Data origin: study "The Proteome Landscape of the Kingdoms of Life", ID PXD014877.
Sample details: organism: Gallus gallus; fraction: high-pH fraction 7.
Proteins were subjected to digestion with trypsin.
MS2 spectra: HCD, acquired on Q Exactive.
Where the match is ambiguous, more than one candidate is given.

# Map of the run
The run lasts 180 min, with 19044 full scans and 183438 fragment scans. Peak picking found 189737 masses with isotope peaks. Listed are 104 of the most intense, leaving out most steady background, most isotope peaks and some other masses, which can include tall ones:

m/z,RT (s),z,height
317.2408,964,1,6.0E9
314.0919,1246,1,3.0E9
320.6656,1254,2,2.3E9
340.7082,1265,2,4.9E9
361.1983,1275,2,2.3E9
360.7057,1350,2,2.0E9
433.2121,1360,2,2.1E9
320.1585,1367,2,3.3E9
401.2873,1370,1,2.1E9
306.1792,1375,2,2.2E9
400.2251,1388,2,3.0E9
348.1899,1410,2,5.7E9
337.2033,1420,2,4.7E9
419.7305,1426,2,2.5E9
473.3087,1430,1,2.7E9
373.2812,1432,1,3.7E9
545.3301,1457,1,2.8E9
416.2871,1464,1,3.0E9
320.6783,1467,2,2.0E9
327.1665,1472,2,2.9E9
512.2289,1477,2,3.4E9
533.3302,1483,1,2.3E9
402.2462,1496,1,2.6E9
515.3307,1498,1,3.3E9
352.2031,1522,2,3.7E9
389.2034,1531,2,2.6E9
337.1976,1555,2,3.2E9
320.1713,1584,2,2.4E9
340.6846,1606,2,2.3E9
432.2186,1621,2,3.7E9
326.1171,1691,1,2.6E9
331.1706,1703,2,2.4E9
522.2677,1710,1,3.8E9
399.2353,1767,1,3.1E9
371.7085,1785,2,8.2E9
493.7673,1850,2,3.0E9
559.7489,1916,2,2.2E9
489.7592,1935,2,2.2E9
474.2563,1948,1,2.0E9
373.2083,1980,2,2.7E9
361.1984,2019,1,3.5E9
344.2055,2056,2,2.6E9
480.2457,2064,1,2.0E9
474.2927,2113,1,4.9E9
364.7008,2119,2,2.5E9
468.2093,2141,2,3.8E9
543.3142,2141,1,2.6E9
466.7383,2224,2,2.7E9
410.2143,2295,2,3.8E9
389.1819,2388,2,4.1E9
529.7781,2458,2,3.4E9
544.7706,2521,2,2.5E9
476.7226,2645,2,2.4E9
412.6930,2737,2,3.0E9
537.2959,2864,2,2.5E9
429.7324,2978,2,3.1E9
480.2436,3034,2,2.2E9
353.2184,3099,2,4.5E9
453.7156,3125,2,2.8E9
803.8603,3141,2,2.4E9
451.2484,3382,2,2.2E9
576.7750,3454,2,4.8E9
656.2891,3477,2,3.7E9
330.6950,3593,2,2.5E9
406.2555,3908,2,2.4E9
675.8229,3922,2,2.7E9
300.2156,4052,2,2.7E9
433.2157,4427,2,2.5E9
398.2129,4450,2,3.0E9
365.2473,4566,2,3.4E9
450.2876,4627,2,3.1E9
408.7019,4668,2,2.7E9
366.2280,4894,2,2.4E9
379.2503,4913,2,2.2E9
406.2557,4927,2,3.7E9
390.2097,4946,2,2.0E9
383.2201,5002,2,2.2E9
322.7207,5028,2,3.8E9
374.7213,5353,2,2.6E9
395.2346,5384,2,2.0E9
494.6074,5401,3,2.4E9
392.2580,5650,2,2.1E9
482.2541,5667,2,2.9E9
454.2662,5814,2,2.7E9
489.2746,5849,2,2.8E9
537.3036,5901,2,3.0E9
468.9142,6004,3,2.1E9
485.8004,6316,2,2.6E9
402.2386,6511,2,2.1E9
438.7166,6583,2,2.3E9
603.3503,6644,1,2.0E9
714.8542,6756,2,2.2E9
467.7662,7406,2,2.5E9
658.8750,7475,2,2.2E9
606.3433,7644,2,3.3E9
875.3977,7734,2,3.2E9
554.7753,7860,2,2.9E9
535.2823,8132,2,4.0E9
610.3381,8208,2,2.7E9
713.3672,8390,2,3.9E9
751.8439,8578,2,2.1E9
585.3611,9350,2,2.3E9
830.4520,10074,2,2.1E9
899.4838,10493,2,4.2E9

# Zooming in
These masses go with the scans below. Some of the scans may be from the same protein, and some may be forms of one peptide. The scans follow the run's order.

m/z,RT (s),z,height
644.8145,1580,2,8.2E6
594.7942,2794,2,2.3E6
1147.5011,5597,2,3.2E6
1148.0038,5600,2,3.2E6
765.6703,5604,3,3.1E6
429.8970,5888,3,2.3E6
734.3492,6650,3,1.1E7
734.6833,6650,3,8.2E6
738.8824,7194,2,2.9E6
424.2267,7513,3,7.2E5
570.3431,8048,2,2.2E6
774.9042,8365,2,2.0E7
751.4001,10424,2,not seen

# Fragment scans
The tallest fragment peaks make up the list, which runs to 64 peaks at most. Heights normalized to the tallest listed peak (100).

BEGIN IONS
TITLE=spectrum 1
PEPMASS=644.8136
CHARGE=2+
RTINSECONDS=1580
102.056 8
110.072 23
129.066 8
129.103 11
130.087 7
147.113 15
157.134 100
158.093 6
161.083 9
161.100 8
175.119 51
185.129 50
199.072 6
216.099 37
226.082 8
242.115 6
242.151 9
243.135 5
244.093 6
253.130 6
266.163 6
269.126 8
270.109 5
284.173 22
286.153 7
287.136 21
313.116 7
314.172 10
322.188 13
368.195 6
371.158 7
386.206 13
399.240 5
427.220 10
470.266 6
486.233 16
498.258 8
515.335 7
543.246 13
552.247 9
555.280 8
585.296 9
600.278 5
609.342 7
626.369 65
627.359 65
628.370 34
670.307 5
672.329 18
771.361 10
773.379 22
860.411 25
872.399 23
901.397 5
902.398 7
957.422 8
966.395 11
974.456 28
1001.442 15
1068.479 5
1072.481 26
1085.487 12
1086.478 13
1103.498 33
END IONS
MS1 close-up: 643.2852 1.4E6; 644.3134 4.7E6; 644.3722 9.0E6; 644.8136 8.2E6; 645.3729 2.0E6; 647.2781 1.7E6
Proposed sequence: AIENSTSVSDHK with an M+1 precursor, probability 99%
Assigned peaks: 102.056 = imm(E), 110.072 = imm(H), 129.103 = y1-H2O, 130.087 = y1-NH3, 147.113 = y1, 157.134 = a2, 185.129 = b2, 216.099 = int. EN-CO, 226.082 = int. EN-H2O, 243.135 = int. IE, 244.093 = int. EN, 266.163 = y2-H2O, 284.173 = y2, 314.172 = b3, 486.233 = y4, 543.246 = y10-H2O 2+, 552.247 = y10 2+, 585.296 = y5, 600.278 = y11-NH3 2+, 672.329 = y6, 773.379 = y7, 860.411 = y8, 872.399 = b9-NH3, 957.422 = y9-NH3, 974.456 = y9, 1085.487 = y10-H2O, 1086.478 = y10-NH3, 1103.498 = y10

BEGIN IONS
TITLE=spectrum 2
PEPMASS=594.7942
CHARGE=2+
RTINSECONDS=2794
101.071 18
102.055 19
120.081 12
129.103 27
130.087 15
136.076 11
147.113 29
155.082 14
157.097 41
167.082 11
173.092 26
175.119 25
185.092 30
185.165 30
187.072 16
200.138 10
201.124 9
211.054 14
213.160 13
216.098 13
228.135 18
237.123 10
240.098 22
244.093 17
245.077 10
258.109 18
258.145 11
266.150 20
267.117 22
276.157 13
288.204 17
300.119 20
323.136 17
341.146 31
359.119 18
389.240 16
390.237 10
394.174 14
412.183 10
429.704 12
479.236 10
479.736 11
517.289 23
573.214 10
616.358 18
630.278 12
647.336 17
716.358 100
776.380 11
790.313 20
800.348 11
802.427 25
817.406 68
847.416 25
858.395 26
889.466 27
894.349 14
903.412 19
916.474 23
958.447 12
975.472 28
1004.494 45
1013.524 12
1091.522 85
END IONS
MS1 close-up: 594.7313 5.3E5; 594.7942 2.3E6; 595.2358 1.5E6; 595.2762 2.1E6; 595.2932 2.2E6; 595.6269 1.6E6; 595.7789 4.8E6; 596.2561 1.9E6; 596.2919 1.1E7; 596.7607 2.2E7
Proposed sequence: PSDSGEVQLEK, probability 90%
Assigned peaks: 101.071 = imm(Q), 102.055 = imm(E), 129.103 = y1-H2O, 130.087 = y1-NH3, 147.113 = y1, 157.097 = a2, 167.082 = b2-H2O, 185.092 = b2, 258.145 = y2-H2O, 276.157 = y2, 300.119 = b3, 389.240 = y3, 573.214 = b6, 616.358 = y5, 800.348 = b8, 802.427 = y7, 889.466 = y8, 1004.494 = y9, 1091.522 = y10

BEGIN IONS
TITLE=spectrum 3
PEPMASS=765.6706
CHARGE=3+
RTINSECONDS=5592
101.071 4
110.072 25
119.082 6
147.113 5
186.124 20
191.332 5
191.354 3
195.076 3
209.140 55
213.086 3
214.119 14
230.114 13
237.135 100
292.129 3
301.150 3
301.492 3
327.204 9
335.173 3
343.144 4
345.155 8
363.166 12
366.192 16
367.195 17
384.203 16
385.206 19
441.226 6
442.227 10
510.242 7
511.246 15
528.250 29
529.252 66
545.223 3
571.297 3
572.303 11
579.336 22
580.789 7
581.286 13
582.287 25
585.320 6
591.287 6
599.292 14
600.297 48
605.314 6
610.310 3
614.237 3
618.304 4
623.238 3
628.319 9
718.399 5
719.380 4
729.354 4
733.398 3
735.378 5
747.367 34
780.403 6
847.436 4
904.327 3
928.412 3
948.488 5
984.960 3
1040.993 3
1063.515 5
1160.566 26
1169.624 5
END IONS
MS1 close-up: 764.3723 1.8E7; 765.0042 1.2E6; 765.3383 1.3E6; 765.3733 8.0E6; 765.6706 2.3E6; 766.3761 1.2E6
Proposed sequence: TQADESSDGNQPDTELSELEK with an M+2 precursor, probability 85%
Assigned peaks: 101.071 = imm(Q), 147.113 = y1, 213.086 = b2-NH3, 230.114 = b2, 301.150 = b3, 545.223 = b5, 580.789 = y10 2+, 581.286 = y10 2+ 13C, 605.314 = y5, 614.237 = b6-H2O, 718.399 = y6, 847.436 = y7, 948.488 = y8, 1063.515 = y9, 1160.566 = y10

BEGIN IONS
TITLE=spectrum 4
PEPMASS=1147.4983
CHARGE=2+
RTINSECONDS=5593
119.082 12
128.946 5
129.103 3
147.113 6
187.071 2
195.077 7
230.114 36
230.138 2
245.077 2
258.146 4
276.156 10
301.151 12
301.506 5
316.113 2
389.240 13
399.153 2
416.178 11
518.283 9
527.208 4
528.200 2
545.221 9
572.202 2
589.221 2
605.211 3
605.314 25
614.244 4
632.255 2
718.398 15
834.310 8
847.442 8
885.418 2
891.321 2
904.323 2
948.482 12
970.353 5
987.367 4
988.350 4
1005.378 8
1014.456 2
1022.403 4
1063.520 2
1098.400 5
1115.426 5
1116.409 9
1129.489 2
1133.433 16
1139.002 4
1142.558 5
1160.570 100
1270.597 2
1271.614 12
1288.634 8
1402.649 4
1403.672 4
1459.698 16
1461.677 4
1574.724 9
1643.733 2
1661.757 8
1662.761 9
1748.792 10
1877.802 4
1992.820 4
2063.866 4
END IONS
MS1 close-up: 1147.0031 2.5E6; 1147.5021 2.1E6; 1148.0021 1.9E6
Proposed sequence: TQADESSDGNQPDTELSELEK with an M+1 precursor, probability 99%
Assigned peaks: 129.103 = y1-H2O, 147.113 = y1, 187.071 = int. AD, 230.114 = b2, 245.077 = int. DE, 258.146 = y2-H2O, 276.156 = y2, 301.151 = b3, 316.113 = int. ADE, 389.240 = y3, 399.153 = b4-NH3, 416.178 = b4, 518.283 = y4, 527.208 = b5-H2O, 528.200 = b5-NH3, 545.221 = b5, 605.314 = y5, 614.244 = b6-H2O, 632.255 = b6, 718.398 = y6, 834.310 = b8, 847.442 = y7, 891.321 = b9, 948.482 = y8, 987.367 = b10-H2O, 988.350 = b10-NH3, 1005.378 = b10, 1063.520 = y9, 1115.426 = b11-H2O, 1116.409 = b11-NH3, 1133.433 = b11, 1142.558 = y10-H2O, 1160.570 = y10, 1271.614 = y11-NH3, 1288.634 = y11, 1459.698 = y13, 1574.724 = y14, 1643.733 = y15-H2O, 1661.757 = y15, 1662.761 = y15 13C, 1748.792 = y16, 1877.802 = y17, 2063.866 = y19

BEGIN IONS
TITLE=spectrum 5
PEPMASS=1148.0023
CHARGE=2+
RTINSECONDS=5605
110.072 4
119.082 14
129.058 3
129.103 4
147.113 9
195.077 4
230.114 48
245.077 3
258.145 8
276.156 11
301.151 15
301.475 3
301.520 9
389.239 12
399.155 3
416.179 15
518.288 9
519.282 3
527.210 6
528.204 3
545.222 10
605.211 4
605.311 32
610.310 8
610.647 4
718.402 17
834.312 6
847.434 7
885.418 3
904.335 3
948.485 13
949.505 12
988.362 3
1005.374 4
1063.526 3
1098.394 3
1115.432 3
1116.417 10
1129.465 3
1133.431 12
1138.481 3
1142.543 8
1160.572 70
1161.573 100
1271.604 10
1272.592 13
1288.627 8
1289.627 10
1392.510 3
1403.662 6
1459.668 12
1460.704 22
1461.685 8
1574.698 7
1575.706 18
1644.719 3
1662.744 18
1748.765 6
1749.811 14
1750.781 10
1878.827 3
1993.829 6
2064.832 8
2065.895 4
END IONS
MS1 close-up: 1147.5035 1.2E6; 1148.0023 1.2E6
Proposed sequence: TQADESSDGNQPDTELSELEK with an M+2 precursor, probability 99%
Assigned peaks: 129.103 = y1-H2O, 147.113 = y1, 230.114 = b2, 245.077 = int. DE, 258.145 = y2-H2O, 276.156 = y2, 301.151 = b3, 389.239 = y3, 399.155 = b4-NH3, 416.179 = b4, 518.288 = y4, 527.210 = b5-H2O, 545.222 = b5, 605.311 = y5, 718.402 = y6, 834.312 = b8, 847.434 = y7, 948.485 = y8, 988.362 = b10-NH3, 1005.374 = b10, 1063.526 = y9, 1115.432 = b11-H2O, 1116.417 = b11-NH3, 1133.431 = b11, 1138.481 = p-NH3 2+, 1142.543 = y10-H2O, 1160.572 = y10, 1161.573 = y10 13C, 1271.604 = y11-NH3, 1288.627 = y11, 1289.627 = y11 13C, 1459.668 = y13, 1574.698 = y14, 1575.706 = y14 13C, 1644.719 = y15-NH3, 1748.765 = y16

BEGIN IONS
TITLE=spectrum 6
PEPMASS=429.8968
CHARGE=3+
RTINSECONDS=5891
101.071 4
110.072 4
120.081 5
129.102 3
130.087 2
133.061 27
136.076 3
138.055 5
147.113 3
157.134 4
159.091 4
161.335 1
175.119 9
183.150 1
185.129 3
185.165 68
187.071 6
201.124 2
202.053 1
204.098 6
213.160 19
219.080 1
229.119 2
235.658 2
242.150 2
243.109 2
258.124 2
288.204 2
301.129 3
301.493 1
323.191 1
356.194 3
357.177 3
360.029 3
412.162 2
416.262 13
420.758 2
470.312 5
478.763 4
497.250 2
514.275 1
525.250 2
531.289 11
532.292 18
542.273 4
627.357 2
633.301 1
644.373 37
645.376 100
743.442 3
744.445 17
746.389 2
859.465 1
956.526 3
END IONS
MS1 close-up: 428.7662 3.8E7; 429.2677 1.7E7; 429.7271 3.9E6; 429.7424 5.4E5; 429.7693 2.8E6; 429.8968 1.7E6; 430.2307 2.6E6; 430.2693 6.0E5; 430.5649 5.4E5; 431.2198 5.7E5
Proposed sequence: LAM[Oxidation]PLLDHSFK, probability 90%
Assigned peaks: 110.072 = imm(H), 120.081 = imm(F), 129.102 = y1-H2O, 130.087 = y1-NH3, 147.113 = y1, 157.134 = a2, 185.129 = b2, 478.763 = y8 2+, 633.301 = y5, 746.389 = y6, 859.465 = y7, 956.526 = y8

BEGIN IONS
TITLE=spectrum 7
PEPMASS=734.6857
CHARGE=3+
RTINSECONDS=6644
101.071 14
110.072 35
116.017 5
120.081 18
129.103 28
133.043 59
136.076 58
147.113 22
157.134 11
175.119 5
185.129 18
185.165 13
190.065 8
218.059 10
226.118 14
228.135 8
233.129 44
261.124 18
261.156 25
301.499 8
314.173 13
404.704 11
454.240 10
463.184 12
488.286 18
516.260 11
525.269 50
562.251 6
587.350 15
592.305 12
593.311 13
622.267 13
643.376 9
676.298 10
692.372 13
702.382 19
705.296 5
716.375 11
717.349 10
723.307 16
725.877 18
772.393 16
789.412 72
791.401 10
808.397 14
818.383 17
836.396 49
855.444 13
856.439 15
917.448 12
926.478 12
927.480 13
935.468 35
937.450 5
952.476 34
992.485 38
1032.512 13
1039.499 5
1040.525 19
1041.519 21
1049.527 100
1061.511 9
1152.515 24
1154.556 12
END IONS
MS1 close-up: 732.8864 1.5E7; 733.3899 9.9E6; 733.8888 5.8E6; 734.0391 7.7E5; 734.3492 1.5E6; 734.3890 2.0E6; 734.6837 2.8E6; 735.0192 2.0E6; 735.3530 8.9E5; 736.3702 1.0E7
Proposed sequence: YGTHYTLVGC[Carbamidomethyl]PYSDVNLNK with an M+1 precursor, probability 99%
Assigned peaks: 110.072 = imm(H), 129.103 = y1-H2O, 133.043 = imm(C(cam)), 136.076 = imm(Y), 147.113 = y1, 190.065 = int. GC[Carbamidomethyl]-CO, 218.059 = int. GC[Carbamidomethyl], 228.135 = int. NL, 233.129 = int. PY-CO, 261.124 = int. PY, 261.156 = y2, 463.184 = int. PYSD, 488.286 = y4, 516.260 = y9-H2O 2+, 525.269 = y9 2+, 562.251 = int. PYSDV, 587.350 = y5, 622.267 = b5, 676.298 = int. PYSDVN, 702.382 = y6, 705.296 = b6-H2O, 723.307 = b6, 772.393 = y7-NH3, 789.412 = y7, 808.397 = a7, 818.383 = b7-H2O, 836.396 = b7, 917.448 = b8-H2O, 935.468 = b8, 952.476 = y8, 992.485 = b9, 1032.512 = y9-NH3, 1049.527 = y9, 1152.515 = b10

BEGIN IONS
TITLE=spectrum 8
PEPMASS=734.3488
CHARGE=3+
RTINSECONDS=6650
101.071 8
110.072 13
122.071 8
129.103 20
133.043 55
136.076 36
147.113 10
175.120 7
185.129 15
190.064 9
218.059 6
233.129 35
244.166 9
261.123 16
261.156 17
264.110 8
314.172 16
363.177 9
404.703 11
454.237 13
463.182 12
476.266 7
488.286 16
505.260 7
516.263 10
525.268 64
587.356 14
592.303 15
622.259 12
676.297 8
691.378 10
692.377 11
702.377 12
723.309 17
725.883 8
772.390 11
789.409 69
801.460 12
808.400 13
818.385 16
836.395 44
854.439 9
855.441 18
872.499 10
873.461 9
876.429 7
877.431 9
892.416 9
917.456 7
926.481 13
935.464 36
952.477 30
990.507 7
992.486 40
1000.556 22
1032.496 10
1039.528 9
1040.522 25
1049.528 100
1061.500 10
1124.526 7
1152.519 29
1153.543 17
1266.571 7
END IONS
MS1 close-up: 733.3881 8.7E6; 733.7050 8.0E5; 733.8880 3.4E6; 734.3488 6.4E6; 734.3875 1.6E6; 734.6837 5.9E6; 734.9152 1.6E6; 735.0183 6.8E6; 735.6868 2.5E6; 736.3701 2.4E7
Proposed sequence: YGTHYTLVGC[Carbamidomethyl]PYSDVNLNK, probability 99%
Assigned peaks: 110.072 = imm(H), 129.103 = y1-H2O, 133.043 = imm(C(cam)), 136.076 = imm(Y), 147.113 = y1, 190.064 = int. GC[Carbamidomethyl]-CO, 218.059 = int. GC[Carbamidomethyl], 233.129 = int. PY-CO, 261.123 = int. PY, 261.156 = y2, 463.182 = int. PYSD, 488.286 = y4, 516.263 = y9-H2O 2+, 525.268 = y9 2+, 587.356 = y5, 622.259 = b5, 676.297 = int. PYSDVN, 702.377 = y6, 723.309 = b6, 772.390 = y7-NH3, 789.409 = y7, 808.400 = a7, 818.385 = b7-H2O, 836.395 = b7, 917.456 = b8-H2O, 935.464 = b8, 952.477 = y8, 992.486 = b9, 1032.496 = y9-NH3, 1049.528 = y9, 1124.526 = a10, 1152.519 = b10, 1266.571 = y11

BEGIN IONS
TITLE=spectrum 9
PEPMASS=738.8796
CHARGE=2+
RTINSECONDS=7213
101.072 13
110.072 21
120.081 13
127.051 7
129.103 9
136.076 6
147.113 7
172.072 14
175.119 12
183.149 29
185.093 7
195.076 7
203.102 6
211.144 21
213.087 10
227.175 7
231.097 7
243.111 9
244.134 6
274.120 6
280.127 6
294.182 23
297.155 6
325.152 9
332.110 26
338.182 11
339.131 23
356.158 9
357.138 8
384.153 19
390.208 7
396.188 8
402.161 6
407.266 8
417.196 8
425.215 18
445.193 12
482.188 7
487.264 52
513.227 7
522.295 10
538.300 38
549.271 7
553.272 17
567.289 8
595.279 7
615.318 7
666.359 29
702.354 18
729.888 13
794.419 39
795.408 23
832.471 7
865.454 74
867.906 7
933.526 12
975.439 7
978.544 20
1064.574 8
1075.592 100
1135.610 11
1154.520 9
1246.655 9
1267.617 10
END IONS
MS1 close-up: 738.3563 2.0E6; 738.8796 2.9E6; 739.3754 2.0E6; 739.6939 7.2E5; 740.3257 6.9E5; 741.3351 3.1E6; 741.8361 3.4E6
Proposed sequence: ETGNPLAQLQSYR, probability 90%
Assigned peaks: 101.072 = imm(Q), 136.076 = imm(Y), 172.072 = int. GN, 175.119 = y1, 183.149 = int. PL-CO, 203.102 = a2, 211.144 = int. PL, 213.087 = b2-H2O, 231.097 = b2, 338.182 = y2, 384.153 = b4-H2O, 402.161 = b4, 425.215 = y3, 482.188 = b5-NH3, 538.300 = y9 2+, 553.272 = y4, 595.279 = b6-NH3, 615.318 = y11-NH3 2+, 666.359 = y5, 794.419 = y6, 865.454 = y7, 978.544 = y8, 1075.592 = y9, 1246.655 = y11

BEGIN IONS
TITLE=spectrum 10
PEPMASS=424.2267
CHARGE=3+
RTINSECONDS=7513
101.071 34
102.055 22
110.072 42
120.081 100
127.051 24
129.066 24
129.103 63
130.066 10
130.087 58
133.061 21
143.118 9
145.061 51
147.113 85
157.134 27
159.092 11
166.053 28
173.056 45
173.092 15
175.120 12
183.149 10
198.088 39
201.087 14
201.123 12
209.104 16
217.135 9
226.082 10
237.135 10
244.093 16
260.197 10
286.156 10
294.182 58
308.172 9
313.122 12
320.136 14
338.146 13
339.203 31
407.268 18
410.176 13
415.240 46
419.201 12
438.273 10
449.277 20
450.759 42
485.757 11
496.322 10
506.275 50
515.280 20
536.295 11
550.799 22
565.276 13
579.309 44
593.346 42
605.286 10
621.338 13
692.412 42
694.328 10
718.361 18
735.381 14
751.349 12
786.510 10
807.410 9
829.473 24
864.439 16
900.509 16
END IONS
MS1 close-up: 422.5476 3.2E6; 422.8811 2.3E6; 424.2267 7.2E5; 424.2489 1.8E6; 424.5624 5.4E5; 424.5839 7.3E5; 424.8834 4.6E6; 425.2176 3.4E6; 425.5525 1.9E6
Proposed sequence: [Acetyl]-GAAEARALWQR, probability 65%
Assigned peaks: 101.071 = imm(Q), 102.055 = imm(E), 159.092 = imm(W), 175.120 = y1, 415.240 = y6 2+, 450.759 = y7 2+, 506.275 = y8-H2O 2+, 515.280 = y8 2+, 550.799 = y9 2+, 829.473 = y6, 900.509 = y7

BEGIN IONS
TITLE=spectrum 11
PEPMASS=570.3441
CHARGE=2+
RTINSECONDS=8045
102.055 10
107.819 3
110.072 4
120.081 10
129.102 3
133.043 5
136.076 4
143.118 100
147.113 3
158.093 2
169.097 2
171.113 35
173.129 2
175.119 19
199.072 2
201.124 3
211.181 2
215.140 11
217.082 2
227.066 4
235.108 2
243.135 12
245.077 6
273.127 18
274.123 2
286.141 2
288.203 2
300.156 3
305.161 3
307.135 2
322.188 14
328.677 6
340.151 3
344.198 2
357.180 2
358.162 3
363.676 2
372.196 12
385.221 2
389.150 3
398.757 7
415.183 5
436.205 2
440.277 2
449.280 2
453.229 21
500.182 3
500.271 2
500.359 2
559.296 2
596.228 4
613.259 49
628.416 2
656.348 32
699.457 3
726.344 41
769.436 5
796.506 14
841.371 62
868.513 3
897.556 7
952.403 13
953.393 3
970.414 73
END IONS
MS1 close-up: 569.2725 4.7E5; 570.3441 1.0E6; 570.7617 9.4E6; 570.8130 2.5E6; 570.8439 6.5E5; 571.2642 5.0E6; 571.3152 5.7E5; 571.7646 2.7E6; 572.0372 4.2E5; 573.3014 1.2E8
Proposed sequence: LETPAQVLLR, probability 90%
Assigned peaks: 102.055 = imm(E), 158.093 = y1-NH3, 175.119 = y1, 215.140 = a2, 243.135 = b2, 288.203 = y2, 398.757 = y7 2+, 440.277 = y8-H2O 2+, 449.280 = y8 2+, 500.359 = y4, 628.416 = y5, 699.457 = y6, 796.506 = y7, 897.556 = y8

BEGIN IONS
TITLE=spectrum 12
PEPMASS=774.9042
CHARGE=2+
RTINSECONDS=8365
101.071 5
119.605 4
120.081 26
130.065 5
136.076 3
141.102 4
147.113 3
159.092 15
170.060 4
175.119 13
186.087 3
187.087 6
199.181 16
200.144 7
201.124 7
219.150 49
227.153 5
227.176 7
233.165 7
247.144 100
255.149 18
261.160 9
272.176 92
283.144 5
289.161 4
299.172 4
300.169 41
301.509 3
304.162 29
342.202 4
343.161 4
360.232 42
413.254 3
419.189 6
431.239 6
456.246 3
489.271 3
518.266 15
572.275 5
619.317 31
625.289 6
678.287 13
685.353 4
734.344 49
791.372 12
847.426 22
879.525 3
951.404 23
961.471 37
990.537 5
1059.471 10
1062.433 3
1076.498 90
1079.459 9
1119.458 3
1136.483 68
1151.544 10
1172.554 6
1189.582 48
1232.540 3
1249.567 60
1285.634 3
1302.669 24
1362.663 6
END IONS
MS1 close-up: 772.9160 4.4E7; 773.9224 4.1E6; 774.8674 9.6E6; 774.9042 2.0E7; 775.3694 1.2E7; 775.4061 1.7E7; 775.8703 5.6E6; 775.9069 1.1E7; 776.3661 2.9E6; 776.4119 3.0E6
Proposed sequence: VFLIDNLDTSAANR, probability 99%
Assigned peaks: 120.081 = imm(F), 175.119 = y1, 186.087 = int. AN, 199.181 = int. LI-CO, 219.150 = a2, 227.176 = int. LI, 233.165 = int. FL-CO, 247.144 = b2, 261.160 = int. FL, 289.161 = y2, 342.202 = int. LID, 343.161 = int. IDN, 360.232 = b3, 431.239 = y4, 456.246 = int. LIDN, 489.271 = int. FLID, 518.266 = y5, 619.317 = y6, 685.353 = b6-NH3, 734.344 = y7, 847.426 = y8, 961.471 = y9, 1059.471 = y10-NH3, 1076.498 = y10, 1172.554 = y11-NH3, 1189.582 = y11, 1285.634 = y12-NH3, 1302.669 = y12
Probable second peptide in the scan: WIIGQC[Carbamidomethyl]LC[Carbamidomethyl]VDER (2+), giving 300.169 = b2, 304.162 = y2, 413.254 = b3, 419.189 = y3, 678.287 = y5, 791.372 = y6, 951.404 = y7, 1079.459 = y8, 1136.483 = y9, 1249.567 = y10

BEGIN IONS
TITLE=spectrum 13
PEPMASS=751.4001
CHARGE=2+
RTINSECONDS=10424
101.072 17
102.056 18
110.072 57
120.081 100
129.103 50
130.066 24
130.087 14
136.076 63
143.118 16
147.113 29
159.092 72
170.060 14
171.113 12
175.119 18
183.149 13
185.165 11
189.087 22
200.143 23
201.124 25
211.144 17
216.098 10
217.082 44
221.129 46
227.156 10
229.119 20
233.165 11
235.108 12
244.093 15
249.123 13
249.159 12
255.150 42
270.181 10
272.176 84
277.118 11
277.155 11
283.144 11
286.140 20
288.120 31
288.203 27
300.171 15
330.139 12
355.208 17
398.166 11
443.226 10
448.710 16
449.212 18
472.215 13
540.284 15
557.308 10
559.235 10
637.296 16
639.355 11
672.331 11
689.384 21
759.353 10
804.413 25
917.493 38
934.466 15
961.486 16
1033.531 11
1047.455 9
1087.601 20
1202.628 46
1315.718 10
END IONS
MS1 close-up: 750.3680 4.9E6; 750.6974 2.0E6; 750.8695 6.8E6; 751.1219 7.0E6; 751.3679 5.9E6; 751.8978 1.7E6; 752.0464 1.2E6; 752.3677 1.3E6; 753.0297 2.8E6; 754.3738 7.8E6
Proposed sequence: WLDGLLDSQDLVK, probability 99%
Assigned peaks: 101.072 = imm(Q), 129.103 = y1-H2O, 130.087 = y1-NH3, 147.113 = y1, 159.092 = imm(W), 272.176 = a2, 286.140 = int. LDG, 300.171 = b2, 472.215 = b4, 689.384 = y6, 804.413 = y7, 917.493 = y8, 1087.601 = y10, 1202.628 = y11, 1315.718 = y12

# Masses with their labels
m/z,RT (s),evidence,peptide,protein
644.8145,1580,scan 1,AIENSTSVSDHK with an M+1 precursor,FANCD2
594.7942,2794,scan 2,PSDSGEVQLEK,FANCD2
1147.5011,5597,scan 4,TQADESSDGNQPDTELSELEK with an M+1 precursor,FANCD2
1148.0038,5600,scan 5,TQADESSDGNQPDTELSELEK with an M+2 precursor,FANCD2
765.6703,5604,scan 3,TQADESSDGNQPDTELSELEK with an M+2 precursor,FANCD2
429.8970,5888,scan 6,LAM[Oxidation]PLLDHSFK,FANCD2
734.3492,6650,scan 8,YGTHYTLVGC[Carbamidomethyl]PYSDVNLNK,L3MBTL4
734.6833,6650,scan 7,YGTHYTLVGC[Carbamidomethyl]PYSDVNLNK with an M+1 precursor,L3MBTL4
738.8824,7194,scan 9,ETGNPLAQLQSYR,FANCD2
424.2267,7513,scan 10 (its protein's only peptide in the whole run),[Acetyl]-GAAEARALWQR (uncertain),"Transmembrane protein (Q8LBA7), if the peptide is right (rests on one peptide)"
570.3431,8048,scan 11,LETPAQVLLR,L3MBTL4
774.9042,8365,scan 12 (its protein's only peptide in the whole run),VFLIDNLDTSAANR,FAM20B (rests on one peptide)
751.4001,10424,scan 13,WLDGLLDSQDLVK,FANCD2

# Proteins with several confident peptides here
- Scans 1, 2, 3, 4, 5, 6, 9 and 13: 6 peptides of Fanconi anemia group D2 protein (FANCD2, Q68Y81). These scans cover residues 185-197, 370-381, 883-903, 909-921, 1254-1264 and 1308-1318 of its 1439 residues.
- Scans 7, 8 and 11: 2 peptides of L3MBTL histone methyl-lysine binding protein 4 (L3MBTL4, A0A8V0YNJ3). These scans cover residues 535-553 and 578-587 of its 783 residues.